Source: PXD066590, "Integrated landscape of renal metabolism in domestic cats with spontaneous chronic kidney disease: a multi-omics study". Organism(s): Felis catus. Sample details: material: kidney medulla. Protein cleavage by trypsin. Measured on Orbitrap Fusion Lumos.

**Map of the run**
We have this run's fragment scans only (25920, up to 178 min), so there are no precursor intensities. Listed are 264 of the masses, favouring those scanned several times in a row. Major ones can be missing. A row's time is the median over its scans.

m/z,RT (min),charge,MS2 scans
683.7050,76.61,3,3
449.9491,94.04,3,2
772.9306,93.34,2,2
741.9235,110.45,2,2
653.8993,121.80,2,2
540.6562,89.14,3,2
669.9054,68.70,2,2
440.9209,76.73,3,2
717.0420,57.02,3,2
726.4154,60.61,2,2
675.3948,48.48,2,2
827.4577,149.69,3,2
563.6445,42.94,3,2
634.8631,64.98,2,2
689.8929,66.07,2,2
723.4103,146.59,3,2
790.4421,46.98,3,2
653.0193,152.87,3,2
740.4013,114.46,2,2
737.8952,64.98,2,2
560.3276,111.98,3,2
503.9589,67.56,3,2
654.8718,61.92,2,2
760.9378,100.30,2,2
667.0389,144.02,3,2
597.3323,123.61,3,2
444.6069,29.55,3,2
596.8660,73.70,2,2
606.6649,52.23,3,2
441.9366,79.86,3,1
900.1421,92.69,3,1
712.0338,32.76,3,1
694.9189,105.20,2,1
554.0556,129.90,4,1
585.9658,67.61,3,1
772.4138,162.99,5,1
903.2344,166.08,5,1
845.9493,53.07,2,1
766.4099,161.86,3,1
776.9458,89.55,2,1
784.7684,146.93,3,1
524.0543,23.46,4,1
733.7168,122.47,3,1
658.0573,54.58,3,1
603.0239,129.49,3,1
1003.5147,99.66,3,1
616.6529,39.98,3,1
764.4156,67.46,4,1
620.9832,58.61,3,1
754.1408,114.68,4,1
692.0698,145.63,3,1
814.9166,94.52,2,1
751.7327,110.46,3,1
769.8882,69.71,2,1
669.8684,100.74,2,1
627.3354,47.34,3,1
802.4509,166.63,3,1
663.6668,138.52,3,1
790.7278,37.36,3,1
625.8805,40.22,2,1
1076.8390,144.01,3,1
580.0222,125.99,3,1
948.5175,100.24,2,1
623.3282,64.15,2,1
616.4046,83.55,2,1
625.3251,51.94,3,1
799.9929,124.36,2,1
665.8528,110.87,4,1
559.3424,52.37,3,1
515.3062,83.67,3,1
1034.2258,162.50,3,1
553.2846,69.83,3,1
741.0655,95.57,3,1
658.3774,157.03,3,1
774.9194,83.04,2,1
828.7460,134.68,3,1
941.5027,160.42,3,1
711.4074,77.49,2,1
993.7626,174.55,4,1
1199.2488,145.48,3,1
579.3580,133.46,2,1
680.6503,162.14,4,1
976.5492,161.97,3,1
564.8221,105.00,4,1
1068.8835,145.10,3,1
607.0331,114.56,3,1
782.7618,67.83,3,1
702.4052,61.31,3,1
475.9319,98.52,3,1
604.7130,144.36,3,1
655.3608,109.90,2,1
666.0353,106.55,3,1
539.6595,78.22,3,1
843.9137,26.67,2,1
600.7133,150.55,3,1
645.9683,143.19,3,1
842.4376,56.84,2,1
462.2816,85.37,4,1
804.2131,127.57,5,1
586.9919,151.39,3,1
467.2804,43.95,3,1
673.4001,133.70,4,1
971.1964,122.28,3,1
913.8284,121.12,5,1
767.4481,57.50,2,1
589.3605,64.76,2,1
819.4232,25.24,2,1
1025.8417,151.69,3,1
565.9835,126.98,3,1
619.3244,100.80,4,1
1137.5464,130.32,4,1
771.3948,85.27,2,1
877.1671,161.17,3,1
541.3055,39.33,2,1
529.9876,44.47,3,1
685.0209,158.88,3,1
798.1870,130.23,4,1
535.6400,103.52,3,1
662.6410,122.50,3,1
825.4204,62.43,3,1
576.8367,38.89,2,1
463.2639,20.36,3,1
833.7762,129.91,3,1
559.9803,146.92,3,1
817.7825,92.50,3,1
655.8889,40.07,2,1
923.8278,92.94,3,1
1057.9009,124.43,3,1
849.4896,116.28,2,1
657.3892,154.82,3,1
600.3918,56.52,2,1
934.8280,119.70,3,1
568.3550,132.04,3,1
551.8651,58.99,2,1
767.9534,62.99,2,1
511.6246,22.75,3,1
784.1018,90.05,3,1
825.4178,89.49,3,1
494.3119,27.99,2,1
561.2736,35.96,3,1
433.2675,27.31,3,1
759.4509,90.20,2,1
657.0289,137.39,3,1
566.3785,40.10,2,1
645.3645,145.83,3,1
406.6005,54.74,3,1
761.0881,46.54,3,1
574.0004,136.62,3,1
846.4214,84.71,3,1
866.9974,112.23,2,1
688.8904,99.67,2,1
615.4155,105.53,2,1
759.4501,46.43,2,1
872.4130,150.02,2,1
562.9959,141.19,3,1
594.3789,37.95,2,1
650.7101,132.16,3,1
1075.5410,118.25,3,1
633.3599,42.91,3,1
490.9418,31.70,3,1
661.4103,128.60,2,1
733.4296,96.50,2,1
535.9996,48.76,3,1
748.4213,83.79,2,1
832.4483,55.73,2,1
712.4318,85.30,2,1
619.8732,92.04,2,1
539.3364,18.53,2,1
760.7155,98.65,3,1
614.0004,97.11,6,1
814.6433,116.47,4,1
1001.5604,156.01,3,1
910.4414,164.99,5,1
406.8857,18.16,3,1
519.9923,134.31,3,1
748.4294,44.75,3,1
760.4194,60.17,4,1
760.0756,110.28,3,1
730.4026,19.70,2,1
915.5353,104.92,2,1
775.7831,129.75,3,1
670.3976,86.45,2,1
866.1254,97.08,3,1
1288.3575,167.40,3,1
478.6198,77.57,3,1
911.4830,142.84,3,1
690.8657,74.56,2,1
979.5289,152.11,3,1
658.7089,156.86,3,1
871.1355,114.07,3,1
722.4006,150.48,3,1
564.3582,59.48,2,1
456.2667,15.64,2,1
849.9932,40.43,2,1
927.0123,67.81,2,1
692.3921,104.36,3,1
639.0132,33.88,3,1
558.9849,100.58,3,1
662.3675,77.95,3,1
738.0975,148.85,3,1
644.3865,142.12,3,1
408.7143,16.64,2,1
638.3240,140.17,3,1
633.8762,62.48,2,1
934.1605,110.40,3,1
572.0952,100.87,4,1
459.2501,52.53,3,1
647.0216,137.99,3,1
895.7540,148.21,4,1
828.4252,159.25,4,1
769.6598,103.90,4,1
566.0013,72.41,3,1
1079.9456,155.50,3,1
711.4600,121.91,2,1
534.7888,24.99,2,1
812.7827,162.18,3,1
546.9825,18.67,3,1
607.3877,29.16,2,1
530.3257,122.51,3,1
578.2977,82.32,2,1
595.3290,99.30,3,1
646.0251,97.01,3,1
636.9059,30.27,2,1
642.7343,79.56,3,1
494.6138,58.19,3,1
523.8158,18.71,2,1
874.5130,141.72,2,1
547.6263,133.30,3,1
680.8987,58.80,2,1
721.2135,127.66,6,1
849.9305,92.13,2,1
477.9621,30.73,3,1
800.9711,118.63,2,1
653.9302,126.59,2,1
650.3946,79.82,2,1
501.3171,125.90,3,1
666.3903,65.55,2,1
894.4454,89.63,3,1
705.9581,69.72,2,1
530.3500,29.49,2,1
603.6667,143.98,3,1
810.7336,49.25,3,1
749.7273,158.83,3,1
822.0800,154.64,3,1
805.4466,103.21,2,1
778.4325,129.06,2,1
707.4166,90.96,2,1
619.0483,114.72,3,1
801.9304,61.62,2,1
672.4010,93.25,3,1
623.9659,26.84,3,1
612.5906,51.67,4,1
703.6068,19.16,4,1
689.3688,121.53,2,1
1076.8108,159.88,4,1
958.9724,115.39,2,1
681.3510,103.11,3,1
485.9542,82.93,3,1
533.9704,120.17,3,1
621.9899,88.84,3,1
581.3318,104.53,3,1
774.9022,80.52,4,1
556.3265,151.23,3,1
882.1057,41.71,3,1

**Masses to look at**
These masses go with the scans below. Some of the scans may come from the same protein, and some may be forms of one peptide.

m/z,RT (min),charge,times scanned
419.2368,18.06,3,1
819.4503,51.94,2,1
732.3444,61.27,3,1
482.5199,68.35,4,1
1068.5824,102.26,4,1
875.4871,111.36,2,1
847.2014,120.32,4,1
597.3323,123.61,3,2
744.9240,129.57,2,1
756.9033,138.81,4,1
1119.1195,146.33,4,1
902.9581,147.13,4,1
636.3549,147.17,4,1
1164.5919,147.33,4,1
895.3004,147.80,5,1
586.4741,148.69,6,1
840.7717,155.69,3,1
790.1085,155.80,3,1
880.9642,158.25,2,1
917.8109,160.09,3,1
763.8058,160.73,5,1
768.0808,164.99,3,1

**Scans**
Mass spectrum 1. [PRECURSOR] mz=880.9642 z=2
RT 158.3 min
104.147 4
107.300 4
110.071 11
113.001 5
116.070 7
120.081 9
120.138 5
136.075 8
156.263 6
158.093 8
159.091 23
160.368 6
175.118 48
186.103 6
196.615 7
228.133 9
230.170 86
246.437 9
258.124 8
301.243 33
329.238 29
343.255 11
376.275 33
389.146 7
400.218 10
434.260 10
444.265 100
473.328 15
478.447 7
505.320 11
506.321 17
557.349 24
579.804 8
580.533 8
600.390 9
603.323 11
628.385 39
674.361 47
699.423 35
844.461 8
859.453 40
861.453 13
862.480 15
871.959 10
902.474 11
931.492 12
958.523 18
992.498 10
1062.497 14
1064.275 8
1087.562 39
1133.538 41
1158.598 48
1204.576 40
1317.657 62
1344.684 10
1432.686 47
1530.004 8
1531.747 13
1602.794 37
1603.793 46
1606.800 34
Peptide candidates:
#1 (+229.16)-VDLAAC(+57.02)VEAWLER (confidence 0.99)
From: Nicotinate phosphoribosyltransferase (NAPRT, A0ABI7VUL0)
Fragment assignments: y1-NH3 = 158.093, immonium W = 159.091, y1 = 175.118, tag ion = 230.170, int AW = 258.124, a1 = 301.243, b1 = 329.238, int C(+57.02)VE = 389.146, y3-NH3 = 400.218, b2 = 444.265, b3 = 557.349, a4 = 600.390, y4 = 603.323, b4 = 628.385, y5 = 674.361, b5 = 699.423, b6 = 859.453, p-H2O²⁺ = 871.959, y7 = 902.474, b7 = 958.523, y8 = 1062.497, b8 = 1087.562, y9 = 1133.538, b9 = 1158.598, y10 = 1204.576, y11 = 1317.657, b10 = 1344.684, y12 = 1432.686

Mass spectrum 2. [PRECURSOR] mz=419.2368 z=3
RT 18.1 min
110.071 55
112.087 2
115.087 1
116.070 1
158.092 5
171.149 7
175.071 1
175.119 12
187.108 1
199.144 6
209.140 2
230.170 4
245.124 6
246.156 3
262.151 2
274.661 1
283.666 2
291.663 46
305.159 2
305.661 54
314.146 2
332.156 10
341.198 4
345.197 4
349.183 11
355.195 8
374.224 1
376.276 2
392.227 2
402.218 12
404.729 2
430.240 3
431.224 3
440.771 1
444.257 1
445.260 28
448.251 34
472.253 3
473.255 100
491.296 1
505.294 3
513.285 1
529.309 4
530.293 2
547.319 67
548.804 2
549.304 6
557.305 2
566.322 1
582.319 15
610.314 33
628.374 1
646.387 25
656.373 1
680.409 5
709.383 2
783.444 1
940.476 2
Peptide candidates:
#1 (+229.16)-DGAHVVVSSR (confidence 0.99)
From: Dehydrogenase/reductase SDR family member 4 (LOC101098145, A0ABI7ZW35)
Fragment assignments: immonium H = 110.071, immonium R-NH3 = 112.087, y1-NH3 = 158.092, int VV-CO = 171.149, int SS = 175.071, y1 = 175.119, int VS = 187.108, int VV = 199.144, tag ion = 230.170, y2-NH3 = 245.124, y2 = 262.151, b4²⁺ = 305.661, y3-NH3 = 332.156, b1 = 345.197, y3 = 349.183, b5²⁺ = 355.195, a2 = 374.224, y7²⁺ = 392.227, b2 = 402.218, b6²⁺ = 404.729, y4-H2O = 430.240, y4-NH3 = 431.224, a3 = 445.260, y4 = 448.251, b3 = 473.255, y5-H2O = 529.309, y5-NH3 = 530.293, y5 = 547.319, a4 = 582.319, b4 = 610.314, y6-H2O = 628.374, y6 = 646.387, b5 = 709.383, y7 = 783.444

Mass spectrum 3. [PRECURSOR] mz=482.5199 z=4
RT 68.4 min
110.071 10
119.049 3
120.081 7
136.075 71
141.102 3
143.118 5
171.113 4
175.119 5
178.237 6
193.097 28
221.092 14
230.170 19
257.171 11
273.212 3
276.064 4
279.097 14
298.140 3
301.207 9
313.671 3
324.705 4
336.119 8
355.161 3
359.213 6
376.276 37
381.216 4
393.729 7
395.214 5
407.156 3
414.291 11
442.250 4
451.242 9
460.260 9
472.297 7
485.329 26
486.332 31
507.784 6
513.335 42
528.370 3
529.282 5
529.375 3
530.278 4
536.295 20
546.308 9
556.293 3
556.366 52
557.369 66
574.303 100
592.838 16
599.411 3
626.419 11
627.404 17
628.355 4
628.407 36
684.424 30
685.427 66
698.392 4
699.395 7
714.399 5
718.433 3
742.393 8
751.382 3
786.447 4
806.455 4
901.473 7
Peptide candidates:
#1 (+229.16)-ETNPALGIDC(+57.02)LHK(+229.16) at M+1 (confidence 0.99)
From: T-complex protein 1 subunit epsilon (CCT5, A0ABI7YZ56)
Fragment assignments: immonium H = 110.071, tag ion = 230.170, y2²⁺ = 257.171, b1 = 359.213, y1 = 376.276, y4²⁺ = 393.729, b2-H2O = 442.250, y5²⁺ = 451.242, b2 = 460.260, y6²⁺ = 507.784, y2 = 513.335, y7²⁺ = 536.295, a3 = 546.308, b3-H2O = 556.293, b3 = 574.303, y8²⁺ = 592.838, y3 = 626.419, y9²⁺ = 628.355, a5 = 714.399, b5 = 742.393, y4 = 786.447, y5 = 901.473

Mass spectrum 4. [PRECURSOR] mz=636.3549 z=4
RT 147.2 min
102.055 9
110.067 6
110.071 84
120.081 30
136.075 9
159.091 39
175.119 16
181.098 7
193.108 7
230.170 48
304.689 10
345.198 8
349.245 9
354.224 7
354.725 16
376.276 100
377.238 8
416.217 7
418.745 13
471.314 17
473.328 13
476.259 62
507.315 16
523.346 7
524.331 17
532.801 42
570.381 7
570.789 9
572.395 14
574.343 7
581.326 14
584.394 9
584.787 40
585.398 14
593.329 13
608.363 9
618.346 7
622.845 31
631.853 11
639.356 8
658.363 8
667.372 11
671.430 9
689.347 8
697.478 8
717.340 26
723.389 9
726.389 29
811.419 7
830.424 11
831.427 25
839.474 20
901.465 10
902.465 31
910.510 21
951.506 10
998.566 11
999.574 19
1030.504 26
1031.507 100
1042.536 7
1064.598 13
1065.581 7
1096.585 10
Peptide candidates:
#1 (+229.16)-AVAHLDDLPTALWALSDLHVR (confidence 0.99)
From: a variant or close relative of Hemoglobin subunit alpha (HBA, P07405)
Fragment assignments: immonium H = 110.071, immonium W = 159.091, y1 = 175.119, tag ion = 230.170, b4²⁺ = 304.689, b6²⁺ = 418.745, b3 = 471.314, b7²⁺ = 476.259, y4 = 524.331, b8²⁺ = 532.801, b9²⁺ = 581.326, b10-H2O²⁺ = 622.845, b10²⁺ = 631.853, y5 = 639.356, b11-H2O²⁺ = 658.363, b11²⁺ = 667.372, y6 = 726.389, y7 = 839.474, y16-H2O²⁺ = 902.465, y8 = 910.510, b7 = 951.506, b8 = 1064.598, y9 = 1096.585

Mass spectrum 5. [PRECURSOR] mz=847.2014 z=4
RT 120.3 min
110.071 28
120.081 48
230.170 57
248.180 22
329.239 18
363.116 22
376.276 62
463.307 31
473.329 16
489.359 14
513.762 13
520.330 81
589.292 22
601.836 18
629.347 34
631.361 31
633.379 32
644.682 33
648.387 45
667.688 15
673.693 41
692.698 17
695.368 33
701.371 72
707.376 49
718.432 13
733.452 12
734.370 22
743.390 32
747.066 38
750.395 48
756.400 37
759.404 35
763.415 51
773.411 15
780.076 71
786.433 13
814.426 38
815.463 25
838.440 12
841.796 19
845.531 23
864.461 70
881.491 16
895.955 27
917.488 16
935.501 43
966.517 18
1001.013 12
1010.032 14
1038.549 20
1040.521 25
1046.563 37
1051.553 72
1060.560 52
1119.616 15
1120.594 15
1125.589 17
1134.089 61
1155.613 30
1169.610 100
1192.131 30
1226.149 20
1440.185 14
Peptide candidates:
#1 (+229.16)-VANDNAPEHALRPGFLSTFALATDQGSK(+229.16) (confidence 0.99)
From: Ragulator complex protein LAMTOR3 (LAMTOR3, A0ABI7YZ97)
Fragment assignments: immonium H = 110.071, immonium F = 120.081, tag ion = 230.170, b1 = 329.239, y1 = 376.276, y2 = 463.307, y3 = 520.330, b9²⁺ = 589.292, b4 = 629.347, y4-NH3 = 631.361, b16³⁺ = 644.682, y4 = 648.387, b17³⁺ = 673.693, b18³⁺ = 707.376, b5 = 743.390, b12-H2O²⁺ = 750.395, b19³⁺ = 756.400, b12²⁺ = 759.404, y5 = 763.415, b20³⁺ = 780.076, a6 = 786.433, b6 = 814.426, y6 = 864.461, y7-H2O = 917.488, y7 = 935.501, b16²⁺ = 966.517, b17²⁺ = 1010.032, b8 = 1040.521, b18-H2O²⁺ = 1051.553, b18²⁺ = 1060.560, y9 = 1119.616, b19-NH3²⁺ = 1125.589, b19²⁺ = 1134.089, b20²⁺ = 1169.610, b21²⁺ = 1226.149

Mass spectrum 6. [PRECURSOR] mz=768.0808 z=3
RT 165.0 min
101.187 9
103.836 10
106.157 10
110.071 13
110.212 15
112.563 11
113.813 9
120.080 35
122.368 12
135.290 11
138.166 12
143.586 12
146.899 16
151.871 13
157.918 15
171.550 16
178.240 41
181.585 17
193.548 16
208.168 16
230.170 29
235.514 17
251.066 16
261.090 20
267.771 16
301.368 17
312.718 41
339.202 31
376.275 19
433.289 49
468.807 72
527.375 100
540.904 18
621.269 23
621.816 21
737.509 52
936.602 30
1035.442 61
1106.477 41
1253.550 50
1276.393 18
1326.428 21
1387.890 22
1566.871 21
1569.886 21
Peptide candidates:
#1 (+229.16)-LIAPLQALFAGDIEEMEGR (confidence 0.90)
From: Zinc phosphodiesterase ELAC protein 2 (ELAC2, A0ABI8A2M3)
Fragment assignments: immonium F = 120.080, tag ion = 230.170, int PLQ = 339.202, b3 = 527.375, y5 = 621.269, b5 = 737.509, b7 = 936.602, y9 = 1035.442, y10 = 1106.477, y11 = 1253.550

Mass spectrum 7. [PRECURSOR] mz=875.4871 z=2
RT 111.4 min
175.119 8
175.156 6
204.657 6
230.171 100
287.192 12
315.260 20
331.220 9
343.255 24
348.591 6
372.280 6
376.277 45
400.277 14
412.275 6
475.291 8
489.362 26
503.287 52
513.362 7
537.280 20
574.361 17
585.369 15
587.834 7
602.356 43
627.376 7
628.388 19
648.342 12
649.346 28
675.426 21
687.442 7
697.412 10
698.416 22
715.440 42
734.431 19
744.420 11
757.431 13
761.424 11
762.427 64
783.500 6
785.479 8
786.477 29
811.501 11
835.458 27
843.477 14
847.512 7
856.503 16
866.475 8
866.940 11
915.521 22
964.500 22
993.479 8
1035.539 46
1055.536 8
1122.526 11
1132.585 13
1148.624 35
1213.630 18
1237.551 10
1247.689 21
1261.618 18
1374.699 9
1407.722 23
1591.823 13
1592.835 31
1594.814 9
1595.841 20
Peptide candidates:
#1 (+229.16)-LC(+57.02)VIAEC(+57.02)GELK(+229.16) (confidence 0.99)
From: Peptidyl-prolyl cis-trans isomerase D (PPID, G3XEW7)
Fragment assignments: tag ion = 230.171, a1 = 315.260, b1 = 343.255, y1 = 376.277, a2 = 475.291, y2 = 489.362, b2 = 503.287, a3 = 574.361, b3 = 602.356, y4 = 675.426, a4 = 687.442, b4 = 715.440, b5 = 786.477, y5 = 835.458, b6 = 915.521, y6 = 964.500, y7 = 1035.539, y8 = 1148.624, y9 = 1247.689, b9 = 1261.618, b10 = 1374.699, y10 = 1407.722

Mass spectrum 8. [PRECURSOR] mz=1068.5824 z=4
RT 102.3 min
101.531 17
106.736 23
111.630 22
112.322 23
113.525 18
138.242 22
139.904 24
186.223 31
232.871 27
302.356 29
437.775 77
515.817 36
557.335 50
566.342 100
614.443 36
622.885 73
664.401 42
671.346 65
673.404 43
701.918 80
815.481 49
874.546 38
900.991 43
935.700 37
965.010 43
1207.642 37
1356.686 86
Peptide candidates:
#1 (+229.16)-K(+229.16)ATDGVTLTGINQTGDQALQSK(+229.16)PSSDLSVPSNPTR (confidence 0.90)
From: Protein kinase C and casein kinase substrate in neurons 2 (PACSIN2, A0ABI7Y6R8)
Fragment assignments: b4²⁺ = 437.775, b6²⁺ = 515.817, b7-H2O²⁺ = 557.335, b7²⁺ = 566.342, b8²⁺ = 622.885, b9-H2O²⁺ = 664.401, y6 = 671.346, b9²⁺ = 673.404, b10²⁺ = 701.918, b12²⁺ = 815.481, b4 = 874.546, y15²⁺ = 900.991, y16²⁺ = 965.010, y13 = 1356.686

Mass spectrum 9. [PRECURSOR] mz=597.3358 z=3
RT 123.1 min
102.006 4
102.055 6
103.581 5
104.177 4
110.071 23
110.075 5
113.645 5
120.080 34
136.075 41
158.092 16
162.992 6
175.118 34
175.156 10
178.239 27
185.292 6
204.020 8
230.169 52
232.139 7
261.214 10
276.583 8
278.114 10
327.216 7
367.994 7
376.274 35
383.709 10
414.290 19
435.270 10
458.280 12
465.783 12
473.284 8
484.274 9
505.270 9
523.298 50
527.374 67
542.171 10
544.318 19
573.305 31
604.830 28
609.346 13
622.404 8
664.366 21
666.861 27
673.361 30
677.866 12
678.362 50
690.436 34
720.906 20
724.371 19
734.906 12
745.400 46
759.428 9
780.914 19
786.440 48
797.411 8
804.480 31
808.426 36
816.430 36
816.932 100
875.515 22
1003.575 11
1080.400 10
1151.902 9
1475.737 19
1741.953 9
Peptide candidates:
#1 (+229.16)-LDDK(+229.16)DYFLFR (confidence 0.99)
From: 10 kDa heat shock protein, mitochondrial (A0ABI7YC17)
Fragment assignments: immonium F = 120.080, immonium Y = 136.075, y1-NH3 = 158.092, y1 = 175.118, tag ion = 230.169, y3 = 435.270, b2 = 458.280, b4²⁺ = 465.783, b5²⁺ = 523.298, b3 = 573.305, b6²⁺ = 604.830, y7²⁺ = 609.346, y8²⁺ = 666.861, b7²⁺ = 678.362, y9²⁺ = 724.371, b8²⁺ = 734.906, y5 = 745.400

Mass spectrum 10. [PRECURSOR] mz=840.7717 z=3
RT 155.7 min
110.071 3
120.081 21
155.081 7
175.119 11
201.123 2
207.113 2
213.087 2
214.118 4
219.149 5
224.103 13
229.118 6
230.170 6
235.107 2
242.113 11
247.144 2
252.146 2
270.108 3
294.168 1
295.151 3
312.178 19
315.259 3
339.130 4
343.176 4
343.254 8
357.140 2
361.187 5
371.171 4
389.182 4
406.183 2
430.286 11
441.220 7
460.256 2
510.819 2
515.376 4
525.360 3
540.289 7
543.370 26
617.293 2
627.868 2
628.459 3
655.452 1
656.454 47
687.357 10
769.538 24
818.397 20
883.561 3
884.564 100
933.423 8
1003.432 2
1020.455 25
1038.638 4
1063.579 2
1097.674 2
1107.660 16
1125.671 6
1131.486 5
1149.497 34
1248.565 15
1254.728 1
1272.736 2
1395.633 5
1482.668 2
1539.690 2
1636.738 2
Peptide candidates:
#1 (+229.16)-ISLLLDPGSFVESDMFVEHR (confidence 0.99)
From: Propionyl-CoA carboxylase beta chain, mitochondrial (PCCB, A0ABI7ZI80)
Fragment assignments: immonium H = 110.071, immonium F = 120.081, int PG = 155.081, y1 = 175.119, int SL = 201.123, int SF-CO = 207.113, int DP = 213.087, int FV-CO = 219.149, int PGS-H2O = 224.103, int LD = 229.118, tag ion = 230.170, int SF = 235.107, int PGS = 242.113, int FV = 247.144, int DPG = 270.108, y2-H2O = 294.168, y2-NH3 = 295.151, y2 = 312.178, a1 = 315.259, b1 = 343.254, int DPGS = 357.140, int PGSF = 389.182, b2 = 430.286, y3 = 441.220, a3 = 515.376, b3-H2O = 525.360, y4 = 540.289, b3 = 543.370, int PGSFVE = 617.293, a4 = 628.459, b4 = 656.454, y5 = 687.357, b5 = 769.538, y6 = 818.397, b6 = 884.564, y7 = 933.423, y8-NH3 = 1003.432, y8 = 1020.455, b8 = 1038.638, a9 = 1097.674, b9-H2O = 1107.660, b9 = 1125.671, y9-H2O = 1131.486, y9 = 1149.497, y10 = 1248.565, b10-H2O = 1254.728, b10 = 1272.736, y11 = 1395.633, y12 = 1482.668, y13 = 1539.690, y14 = 1636.738

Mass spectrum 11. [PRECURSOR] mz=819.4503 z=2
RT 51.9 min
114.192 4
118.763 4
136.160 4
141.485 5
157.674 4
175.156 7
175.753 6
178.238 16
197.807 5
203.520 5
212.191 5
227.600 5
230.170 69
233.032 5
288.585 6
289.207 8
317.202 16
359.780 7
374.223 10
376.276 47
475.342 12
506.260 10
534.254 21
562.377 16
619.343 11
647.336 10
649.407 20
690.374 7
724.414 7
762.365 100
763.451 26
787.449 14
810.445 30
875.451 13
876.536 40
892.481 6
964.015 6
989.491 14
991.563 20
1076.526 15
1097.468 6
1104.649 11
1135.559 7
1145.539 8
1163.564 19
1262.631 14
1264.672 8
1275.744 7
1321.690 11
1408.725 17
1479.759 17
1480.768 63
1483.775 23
Peptide candidates:
#1 (+229.16)-SGC(+57.02)LDINSSVK(+229.16) (confidence 0.99)
From: Propionyl-CoA carboxylase beta chain, mitochondrial (PCCB, A0ABI7ZI80)
Fragment assignments: tag ion = 230.170, a1 = 289.207, b1 = 317.202, b2 = 374.223, y1 = 376.276, y2 = 475.342, a3 = 506.260, b3 = 534.254, y3 = 562.377, a4 = 619.343, b4 = 647.336, y4 = 649.407, b5 = 762.365, y5 = 763.451, p-H2O²⁺ = 810.445, b6 = 875.451, y6 = 876.536, b7 = 989.491, y7 = 991.563, b8 = 1076.526, y8 = 1104.649, a9 = 1135.559, b9-H2O = 1145.539, b9 = 1163.564, b10 = 1262.631, y9 = 1264.672, y10 = 1321.690

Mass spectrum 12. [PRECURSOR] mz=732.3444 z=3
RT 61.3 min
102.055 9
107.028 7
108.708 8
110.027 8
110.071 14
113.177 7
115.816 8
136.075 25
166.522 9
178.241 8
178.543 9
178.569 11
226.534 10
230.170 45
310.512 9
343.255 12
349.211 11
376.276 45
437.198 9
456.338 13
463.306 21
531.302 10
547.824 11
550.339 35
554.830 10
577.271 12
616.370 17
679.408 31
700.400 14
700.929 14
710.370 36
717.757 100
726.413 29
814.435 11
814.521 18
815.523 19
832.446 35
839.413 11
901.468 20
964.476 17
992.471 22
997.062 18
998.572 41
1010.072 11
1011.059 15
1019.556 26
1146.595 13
Peptide candidates:
#1 (+229.16)-LLC(+57.02)SEC(+57.02)YSNEC(+57.02)SSK(+229.16) (confidence 0.99)
From: Four and a half LIM domains protein 5 (FHL5, A0ABI7WVK2)
Fragment assignments: immonium E = 102.055, immonium Y = 136.075, tag ion = 230.170, b1 = 343.255, y1 = 376.276, b2 = 456.338, y2 = 463.306, y3 = 550.339, b3 = 616.370, y4 = 710.370, b5-H2O = 814.435, b5 = 832.446, y5 = 839.413, a6 = 964.476, b6 = 992.471

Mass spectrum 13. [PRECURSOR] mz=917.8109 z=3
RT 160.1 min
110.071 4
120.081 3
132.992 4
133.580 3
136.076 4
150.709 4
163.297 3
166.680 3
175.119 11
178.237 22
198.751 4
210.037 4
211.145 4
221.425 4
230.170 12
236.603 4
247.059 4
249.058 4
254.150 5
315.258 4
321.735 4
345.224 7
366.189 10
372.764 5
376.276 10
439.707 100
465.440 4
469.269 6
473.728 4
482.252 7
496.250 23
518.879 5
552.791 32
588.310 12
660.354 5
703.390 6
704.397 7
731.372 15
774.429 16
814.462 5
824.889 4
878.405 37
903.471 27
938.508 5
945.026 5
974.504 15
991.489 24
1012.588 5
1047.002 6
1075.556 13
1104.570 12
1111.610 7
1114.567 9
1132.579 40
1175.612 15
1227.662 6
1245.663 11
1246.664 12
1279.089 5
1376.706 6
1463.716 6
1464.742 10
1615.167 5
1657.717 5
Peptide candidates:
#1 (+229.16)-IC(+57.02)NNM(+15.99)LLAISMIGTAEAMNLGIR (confidence 0.99)
From: 3-hydroxyisobutyrate dehydrogenase (HIBADH, A0ABI7XB76)
Fragment assignments: y1 = 175.119, tag ion = 230.170, a1 = 315.258, y3 = 345.224, y6 = 703.390, b4 = 731.372, y7 = 774.429, b5 = 878.405, y8 = 903.471, y9 = 974.504, b6 = 991.489, y10 = 1075.556, b7 = 1104.570, b8-CH4SO = 1111.610, y11-H2O = 1114.567, y11 = 1132.579, b8 = 1175.612, y12-H2O = 1227.662, y12 = 1245.663, y12 iso1 = 1246.664, y13 = 1376.706

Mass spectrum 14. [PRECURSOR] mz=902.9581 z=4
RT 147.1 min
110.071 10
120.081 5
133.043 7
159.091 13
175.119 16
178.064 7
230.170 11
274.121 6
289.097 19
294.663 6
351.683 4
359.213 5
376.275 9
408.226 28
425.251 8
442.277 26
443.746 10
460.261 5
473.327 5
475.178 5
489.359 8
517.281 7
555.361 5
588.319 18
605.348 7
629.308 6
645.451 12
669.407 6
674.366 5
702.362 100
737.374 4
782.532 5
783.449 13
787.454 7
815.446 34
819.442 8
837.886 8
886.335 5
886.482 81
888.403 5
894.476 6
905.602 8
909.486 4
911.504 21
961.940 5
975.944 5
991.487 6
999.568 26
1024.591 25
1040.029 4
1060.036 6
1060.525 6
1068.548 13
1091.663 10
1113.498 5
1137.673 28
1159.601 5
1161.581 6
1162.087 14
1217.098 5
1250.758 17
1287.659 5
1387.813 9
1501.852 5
Peptide candidates:
#1 (+229.16)-ETGANLAIC(+57.02)QWGFDDEANHLLLQNNLPAVR (confidence 0.99)
From: T-complex protein 1 subunit epsilon (CCT5, A0ABI7YZ56)
Fragment assignments: immonium H = 110.071, immonium F = 120.081, immonium C(cam) = 133.043, immonium W = 159.091, y1 = 175.119, tag ion = 230.170, int IC(+57.02) = 274.121, int C(+57.02)Q = 289.097, b1 = 359.213, y4-NH3 = 425.251, y4 = 442.277, b2 = 460.261, int C(+57.02)QW = 475.178, b3 = 517.281, y5 = 555.361, b4 = 588.319, y6 = 669.407, a5 = 674.366, b5 = 702.362, y7 = 783.449, a6 = 787.454, b6 = 815.446, b7 = 886.482, y8-NH3 = 894.476, y8 = 911.504, b8 = 999.568, y9 = 1024.591, y18²⁺ = 1040.029, y19-NH3²⁺ = 1060.036, y19²⁺ = 1068.548, y10 = 1137.673, b9 = 1159.601, y20²⁺ = 1161.581, y20²⁺ iso1 = 1162.087, y21-NH3²⁺ = 1217.098, y11 = 1250.758, b10 = 1287.659, y12 = 1387.813, y13 = 1501.852

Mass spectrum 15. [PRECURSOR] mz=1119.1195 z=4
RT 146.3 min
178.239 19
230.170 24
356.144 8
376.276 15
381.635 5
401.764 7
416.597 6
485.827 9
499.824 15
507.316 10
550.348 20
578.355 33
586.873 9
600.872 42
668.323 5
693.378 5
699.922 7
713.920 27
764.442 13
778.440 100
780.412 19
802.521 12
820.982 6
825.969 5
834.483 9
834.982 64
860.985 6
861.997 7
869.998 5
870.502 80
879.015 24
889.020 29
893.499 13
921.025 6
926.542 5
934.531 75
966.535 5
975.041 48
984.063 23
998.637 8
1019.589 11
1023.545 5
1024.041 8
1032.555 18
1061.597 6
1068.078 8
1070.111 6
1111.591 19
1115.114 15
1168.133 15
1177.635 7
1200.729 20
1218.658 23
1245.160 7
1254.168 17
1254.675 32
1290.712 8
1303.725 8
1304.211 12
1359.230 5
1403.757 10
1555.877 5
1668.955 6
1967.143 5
Peptide candidates:
#1 (+229.16)-QSK(+229.16)PVTTPEEIAQVATISAN(+0.98)GDK(+229.16)EIGNIISDAMK(+229.16) (confidence 0.90)
#2 (+229.16)-SQK(+229.16)PVTTPEEIAQVATISAN(+0.98)GDK(+229.16)EIGNIISDAMK(+229.16) (confidence 0.10)
These differ by one swap of neighbours.
From: 60 kDa heat shock protein, mitochondrial (A0ABI7YC12)
Fragment assignments (best match): tag ion = 230.170, int PEE = 356.144, y1 = 376.276, b3²⁺ = 401.764, b5²⁺ = 499.824, y2 = 507.316, b6²⁺ = 550.348, y3 = 578.355, b7²⁺ = 600.872, int PEEIAQ = 668.323, y4 = 693.378, b9²⁺ = 713.920, b10²⁺ = 778.440, y5 = 780.412, b3 = 802.521, b11-H2O²⁺ = 825.969, b11²⁺ = 834.982, b12-NH3²⁺ = 861.997, b12²⁺ = 870.502, y12²⁺ = 889.020, y6 = 893.499, b13²⁺ = 934.531, y14-NH3²⁺ = 966.535, y14²⁺ = 975.041, b14²⁺ = 984.063, b5 = 998.637, b15²⁺ = 1019.589, y15-H2O²⁺ = 1023.545, y15-NH3²⁺ = 1024.041, y15²⁺ = 1032.555, b16-NH3²⁺ = 1061.597, y16²⁺ = 1068.078, b16²⁺ = 1070.111, y17²⁺ = 1111.591, y18²⁺ = 1168.133, y9 = 1177.635, b7 = 1200.729, y19²⁺ = 1218.658, y20-H2O²⁺ = 1245.160, y20²⁺ = 1254.168, b20-NH3²⁺ = 1254.675, y22-NH3²⁺ = 1359.230, b10 = 1555.877, b11 = 1668.955, b14 = 1967.143

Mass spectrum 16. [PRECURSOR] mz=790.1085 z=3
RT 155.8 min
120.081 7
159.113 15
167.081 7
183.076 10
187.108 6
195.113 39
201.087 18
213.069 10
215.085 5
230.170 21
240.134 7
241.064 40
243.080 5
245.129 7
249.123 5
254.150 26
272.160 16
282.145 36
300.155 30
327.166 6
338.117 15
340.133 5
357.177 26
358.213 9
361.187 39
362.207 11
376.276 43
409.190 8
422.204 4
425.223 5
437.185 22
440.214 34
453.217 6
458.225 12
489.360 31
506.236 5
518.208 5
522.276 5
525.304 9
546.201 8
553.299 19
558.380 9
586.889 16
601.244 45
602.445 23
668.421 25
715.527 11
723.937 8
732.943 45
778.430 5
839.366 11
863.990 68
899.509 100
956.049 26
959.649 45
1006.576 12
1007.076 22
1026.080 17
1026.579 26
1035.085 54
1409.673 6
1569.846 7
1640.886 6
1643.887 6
Peptide candidates:
#1 (+42.01)-ASVGTLAFDEYGRPFLIIK(+229.16) (confidence 0.99)
From: T-complex protein 1 subunit epsilon (CCT5, A0ABI7YZ56)
Fragment assignments: immonium F = 120.081, int SV-CO = 159.113, b2-H2O = 183.076, int SV = 187.108, b2 = 201.087, tag ion = 230.170, int PF = 245.129, a3 = 272.160, b3-H2O = 282.145, b3 = 300.155, b4 = 357.177, int PFL = 358.213, y1 = 376.276, b5-H2O = 440.214, b5 = 458.225, y2 = 489.360, int EYGR = 506.236, b6-H2O = 553.299, y7²⁺ = 558.380, y8²⁺ = 586.889, y3 = 602.445, y9²⁺ = 668.421, y4 = 715.527, y10-H2O²⁺ = 723.937, y10²⁺ = 732.943, y12²⁺ = 863.990, y13²⁺ = 899.509, y14²⁺ = 956.049, y6 = 959.649, y15²⁺ = 1006.576, y15²⁺ iso1 = 1007.076, y16-H2O²⁺ = 1026.080, y16-NH3²⁺ = 1026.579, y16²⁺ = 1035.085, b13 = 1409.673

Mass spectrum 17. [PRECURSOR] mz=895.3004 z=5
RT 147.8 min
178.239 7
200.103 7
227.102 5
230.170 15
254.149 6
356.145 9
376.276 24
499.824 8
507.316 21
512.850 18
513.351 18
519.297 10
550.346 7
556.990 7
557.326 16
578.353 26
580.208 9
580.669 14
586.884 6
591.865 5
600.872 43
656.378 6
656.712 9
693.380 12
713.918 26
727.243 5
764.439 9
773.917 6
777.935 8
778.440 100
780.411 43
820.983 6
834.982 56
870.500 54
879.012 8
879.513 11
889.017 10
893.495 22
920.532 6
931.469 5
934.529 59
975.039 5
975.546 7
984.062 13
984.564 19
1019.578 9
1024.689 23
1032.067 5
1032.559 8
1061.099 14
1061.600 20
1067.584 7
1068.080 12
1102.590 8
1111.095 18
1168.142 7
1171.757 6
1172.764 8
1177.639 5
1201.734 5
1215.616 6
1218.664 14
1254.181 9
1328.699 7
Relative to scan 15, this peptide measures about 0.98 Da lighter. Shared peaks include that scan's y2, y3, y4, y5, y6, y9, y12²⁺ and y14²⁺. Shifted by that mass, divided by the ion's charge: scan 15's y15²⁺ to 1032.067, y16²⁺ to 1067.584, y17²⁺ to 1111.095.
Peptide candidates:
#1 (+229.16)-QSK(+229.16)PVTTPEEIAQVATISANGDK(+229.16)EIGNIISDAMK(+229.16) (confidence 0.98)
From: 60 kDa heat shock protein, mitochondrial (A0ABI7YC12)
Fragment assignments: int AQ = 200.103, int PE = 227.102, tag ion = 230.170, int PEE = 356.145, y1 = 376.276, b5²⁺ = 499.824, y2 = 507.316, b6²⁺ = 550.346, y3 = 578.353, b7-H2O²⁺ = 591.865, b7²⁺ = 600.872, y4 = 693.380, b9²⁺ = 713.918, b10²⁺ = 778.440, y5 = 780.411, b11²⁺ = 834.982, b12²⁺ = 870.500, y12²⁺ = 889.017, y6 = 893.495, b13²⁺ = 934.529, y14²⁺ = 975.039, b14-NH3²⁺ = 975.546, b14²⁺ = 984.062, b14²⁺ iso1 = 984.564, b15²⁺ = 1019.578, y15²⁺ = 1032.067, b16-H2O²⁺ = 1061.099, b16-H2O²⁺ iso1 = 1061.600, y16²⁺ = 1067.584, y16²⁺ iso1 = 1068.080, y17-NH3²⁺ = 1102.590, y17²⁺ = 1111.095, y9 = 1177.639, b20-NH3²⁺ = 1254.181

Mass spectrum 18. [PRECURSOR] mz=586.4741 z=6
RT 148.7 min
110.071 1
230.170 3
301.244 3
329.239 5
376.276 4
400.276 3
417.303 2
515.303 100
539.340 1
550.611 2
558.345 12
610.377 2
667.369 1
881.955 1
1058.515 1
Peptide candidates:
#1 (+229.16)-VADALTQAVAHMDDLPTAMSALSDLHAYK(+229.16) (confidence 0.90)
From: Hemoglobin subunit alpha (HBA, P07405) (or a close relative)
Fragment assignments: immonium H = 110.071, tag ion = 230.170, a1 = 301.244, b1 = 329.239, y1 = 376.276, b2 = 400.276, b3 = 515.303, y2 = 539.340, y3 = 610.377, y10²⁺ = 667.369, b15-H2O²⁺ = 881.955

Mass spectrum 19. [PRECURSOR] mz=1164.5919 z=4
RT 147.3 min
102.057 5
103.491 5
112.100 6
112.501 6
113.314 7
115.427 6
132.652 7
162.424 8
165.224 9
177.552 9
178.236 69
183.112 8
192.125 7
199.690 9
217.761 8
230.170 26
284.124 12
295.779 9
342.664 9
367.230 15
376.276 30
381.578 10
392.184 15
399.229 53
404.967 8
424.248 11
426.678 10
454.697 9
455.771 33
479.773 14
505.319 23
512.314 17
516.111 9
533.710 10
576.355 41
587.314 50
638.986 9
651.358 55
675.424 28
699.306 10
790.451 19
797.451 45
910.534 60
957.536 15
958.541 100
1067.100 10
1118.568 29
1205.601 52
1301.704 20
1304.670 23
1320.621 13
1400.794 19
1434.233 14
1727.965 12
Peptide candidates:
#1 (+229.16)-HGYPLIIYDVFPDAC(+57.02)K(+229.16)EFQDAGEQVVSC(+57.02)PADVAEK(+229.16) (confidence 0.99)
From: 3-hydroxyisobutyrate dehydrogenase (HIBADH, A0ABI7XB76)
Fragment assignments: immonium E = 102.057, tag ion = 230.170, int PDA = 284.124, b1 = 367.230, y1 = 376.276, int IYD = 392.184, b5²⁺ = 399.229, b2 = 424.248, b6²⁺ = 455.771, y7²⁺ = 479.773, y2 = 505.319, b7²⁺ = 512.314, y3 = 576.355, b3 = 587.314, b9²⁺ = 651.358, y4 = 675.424, y5 = 790.451, b5 = 797.451, b6 = 910.534, y7 = 958.541, y8 = 1118.568, y9 = 1205.601, b9 = 1301.704, y10 = 1304.670, b20²⁺ = 1434.233

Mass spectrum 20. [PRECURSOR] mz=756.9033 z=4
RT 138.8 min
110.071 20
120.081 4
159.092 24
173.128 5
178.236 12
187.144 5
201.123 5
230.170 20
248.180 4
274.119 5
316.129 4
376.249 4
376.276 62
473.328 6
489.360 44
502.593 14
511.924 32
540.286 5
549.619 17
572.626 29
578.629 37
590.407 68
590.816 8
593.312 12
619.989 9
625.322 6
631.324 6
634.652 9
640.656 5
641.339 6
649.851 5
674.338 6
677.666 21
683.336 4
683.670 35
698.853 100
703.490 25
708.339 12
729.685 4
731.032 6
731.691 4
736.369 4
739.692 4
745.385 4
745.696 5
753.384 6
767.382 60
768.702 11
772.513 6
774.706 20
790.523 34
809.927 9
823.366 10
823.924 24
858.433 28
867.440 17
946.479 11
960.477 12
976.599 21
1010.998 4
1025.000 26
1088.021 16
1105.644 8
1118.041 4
Peptide candidates:
#1 (+229.16)-FTDDDK(+229.16)TDHLSWEWSLTIK(+229.16) (confidence 0.99)
From: Rho GDP-dissociation inhibitor 1 (ARHGDIA, A0ABI7YR66)
Fragment assignments: immonium H = 110.071, immonium F = 120.081, immonium W = 159.092, int LS-CO = 173.128, int LS = 201.123, tag ion = 230.170, int SW = 274.119, int WE = 316.129, y1 = 376.276, y2 = 489.360, b9³⁺ = 511.924, b10³⁺ = 549.619, b11³⁺ = 578.629, y3 = 590.407, b6²⁺ = 590.816, b3 = 593.312, b12³⁺ = 640.656, b7²⁺ = 641.339, b13³⁺ = 683.670, b8²⁺ = 698.853, y4 = 703.490, b4 = 708.339, b14³⁺ = 745.696, b9²⁺ = 767.382, y5-H2O = 772.513, b15³⁺ = 774.706, y5 = 790.523, b5 = 823.366, b10²⁺ = 823.924, b11-H2O²⁺ = 858.433, b11²⁺ = 867.440, b12²⁺ = 960.477, y6 = 976.599, b13²⁺ = 1025.000, y7 = 1105.644, b14²⁺ = 1118.041

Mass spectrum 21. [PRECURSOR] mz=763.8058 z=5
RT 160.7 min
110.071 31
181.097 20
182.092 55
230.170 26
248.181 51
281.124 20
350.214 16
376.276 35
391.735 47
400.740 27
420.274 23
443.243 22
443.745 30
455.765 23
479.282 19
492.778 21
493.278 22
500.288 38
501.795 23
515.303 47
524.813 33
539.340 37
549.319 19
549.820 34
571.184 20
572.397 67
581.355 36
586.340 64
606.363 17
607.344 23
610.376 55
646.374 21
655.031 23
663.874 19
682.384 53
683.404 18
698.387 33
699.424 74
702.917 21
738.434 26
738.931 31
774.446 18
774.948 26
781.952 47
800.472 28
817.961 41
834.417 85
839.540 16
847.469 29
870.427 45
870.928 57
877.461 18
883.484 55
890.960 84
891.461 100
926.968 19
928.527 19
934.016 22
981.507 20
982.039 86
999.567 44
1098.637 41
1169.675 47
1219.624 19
Peptide candidates:
#1 (+229.16)-VADALTQAVAHM(+15.99)DDLPTAM(+15.99)SALSDLHAYK(+229.16)LR (confidence 0.70)
#2 (+229.16)-VADALTQAVAHMDDLPTAM(+15.99)SALSDLH(+15.99)AYK(+229.16)LR (confidence 0.15)
#3 none of these (confidence 0.15)
The site of the modification is ambiguous.
From: Hemoglobin subunit alpha (HBA, P07405) (or a close relative)
Fragment assignments (best match): immonium H = 110.071, tag ion = 230.170, b3 = 515.303, b4 = 586.340, b5 = 699.424, b6 = 800.472, b7 = 928.527, b8 = 999.567, b9 = 1098.637, b10 = 1169.675

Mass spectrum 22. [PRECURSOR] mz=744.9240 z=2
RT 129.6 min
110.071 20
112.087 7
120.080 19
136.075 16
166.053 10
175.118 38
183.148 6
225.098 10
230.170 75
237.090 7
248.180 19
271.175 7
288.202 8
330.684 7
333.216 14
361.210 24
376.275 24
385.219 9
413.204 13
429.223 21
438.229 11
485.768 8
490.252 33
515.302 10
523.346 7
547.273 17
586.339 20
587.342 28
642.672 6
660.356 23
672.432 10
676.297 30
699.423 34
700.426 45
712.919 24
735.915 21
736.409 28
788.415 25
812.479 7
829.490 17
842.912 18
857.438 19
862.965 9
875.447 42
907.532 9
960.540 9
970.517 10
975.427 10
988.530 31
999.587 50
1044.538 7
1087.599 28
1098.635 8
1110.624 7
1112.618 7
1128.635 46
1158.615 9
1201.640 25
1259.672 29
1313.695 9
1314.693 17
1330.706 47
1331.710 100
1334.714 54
Peptide candidates:
#1 (+229.16)-MEGLQSLVNLR (confidence 0.99)
From: Protein phosphatase 1 regulatory subunit 7 (PPP1R7, A0ABI7XGP7)
Fragment assignments: immonium R-NH3 = 112.087, y1 = 175.118, tag ion = 230.170, y2-NH3 = 271.175, y2 = 288.202, a1 = 333.216, b1 = 361.210, y3-NH3 = 385.219, b2 = 490.252, b3 = 547.273, b4 = 660.356, p-H2O²⁺ = 735.915, p-NH3²⁺ = 736.409, b5 = 788.415, y7 = 829.490, b6-H2O = 857.438, b6 = 875.447, a7 = 960.540, b7-H2O = 970.517, b7 = 988.530, y9 = 999.587, b8 = 1087.599, y10-H2O = 1110.624, y10 = 1128.635, b9 = 1201.640

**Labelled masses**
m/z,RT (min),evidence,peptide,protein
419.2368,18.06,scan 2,(+229.16)-DGAHVVVSSR,Dehydrogenase/reductase SDR family member 4 (A0ABI7ZW35)
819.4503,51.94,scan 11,(+229.16)-SGC(+57.02)LDINSSVK(+229.16),PCCB
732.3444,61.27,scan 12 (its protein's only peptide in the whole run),(+229.16)-LLC(+57.02)SEC(+57.02)YSNEC(+57.02)SSK(+229.16),FHL5 (rests on one peptide)
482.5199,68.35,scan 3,(+229.16)-ETNPALGIDC(+57.02)LHK(+229.16) at M+1,CCT5
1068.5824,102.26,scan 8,(+229.16)-K(+229.16)ATDGVTLTGINQTGDQALQSK(+229.16)PSSDLSVPSNPTR,PACSIN2
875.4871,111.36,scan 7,(+229.16)-LC(+57.02)VIAEC(+57.02)GELK(+229.16),PPID
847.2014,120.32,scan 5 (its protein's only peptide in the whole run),(+229.16)-VANDNAPEHALRPGFLSTFALATDQGSK(+229.16),LAMTOR3 (rests on one peptide)
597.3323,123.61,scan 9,(+229.16)-LDDK(+229.16)DYFLFR,"10 kDa heat shock protein, mitochondrial (A0ABI7YC17)"
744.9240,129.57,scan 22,(+229.16)-MEGLQSLVNLR,PPP1R7
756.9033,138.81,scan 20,(+229.16)-FTDDDK(+229.16)TDHLSWEWSLTIK(+229.16),ARHGDIA
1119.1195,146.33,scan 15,(+229.16)-QSK(+229.16)PVTTPEEIAQVATISAN(+0.98)GDK(+229.16)EIGNIISDAMK(+229.16),"60 kDa heat shock protein, mitochondrial (A0ABI7YC12)"
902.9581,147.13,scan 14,(+229.16)-ETGANLAIC(+57.02)QWGFDDEANHLLLQNNLPAVR,CCT5
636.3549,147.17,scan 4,(+229.16)-AVAHLDDLPTALWALSDLHVR,a variant or close relative of HBA
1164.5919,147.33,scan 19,(+229.16)-HGYPLIIYDVFPDAC(+57.02)K(+229.16)EFQDAGEQVVSC(+57.02)PADVAEK(+229.16),HIBADH
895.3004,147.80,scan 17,(+229.16)-QSK(+229.16)PVTTPEEIAQVATISANGDK(+229.16)EIGNIISDAMK(+229.16),"60 kDa heat shock protein, mitochondrial (A0ABI7YC12)"
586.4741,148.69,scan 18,(+229.16)-VADALTQAVAHMDDLPTAMSALSDLHAYK(+229.16),HBA (or a close relative)
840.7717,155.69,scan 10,(+229.16)-ISLLLDPGSFVESDMFVEHR,PCCB
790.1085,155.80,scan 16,(+42.01)-ASVGTLAFDEYGRPFLIIK(+229.16),CCT5
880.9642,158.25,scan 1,(+229.16)-VDLAAC(+57.02)VEAWLER,NAPRT
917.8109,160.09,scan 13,(+229.16)-IC(+57.02)NNM(+15.99)LLAISMIGTAEAMNLGIR,HIBADH
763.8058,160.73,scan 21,(+229.16)-VADALTQAVAHM(+15.99)DDLPTAM(+15.99)SALSDLHAYK(+229.16)LR (site uncertain),HBA (or a close relative)
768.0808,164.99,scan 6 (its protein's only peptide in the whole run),(+229.16)-LIAPLQALFAGDIEEMEGR,ELAC2 (rests on one peptide)

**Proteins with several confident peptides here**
- Scans 3, 14 and 16: 3 peptides of T-complex protein 1 subunit epsilon (CCT5, A0ABI7YZ56). These scans cover residues 2-20, 294-323 and 484-496 of its 541 residues.
- Scans 4, 18 and 21: 3 peptides of Hemoglobin subunit alpha (HBA, P07405) or of its close relatives.
- Scans 10 and 11: 2 peptides of Propionyl-CoA carboxylase beta chain, mitochondrial (PCCB, A0ABI7ZI80). These scans cover residues 70-89 and 363-373 of its 539 residues.
- Scans 13 and 19: 2 peptides of 3-hydroxyisobutyrate dehydrogenase (HIBADH, A0ABI7XB76). These scans cover residues 61-95 and 210-232 of its 336 residues.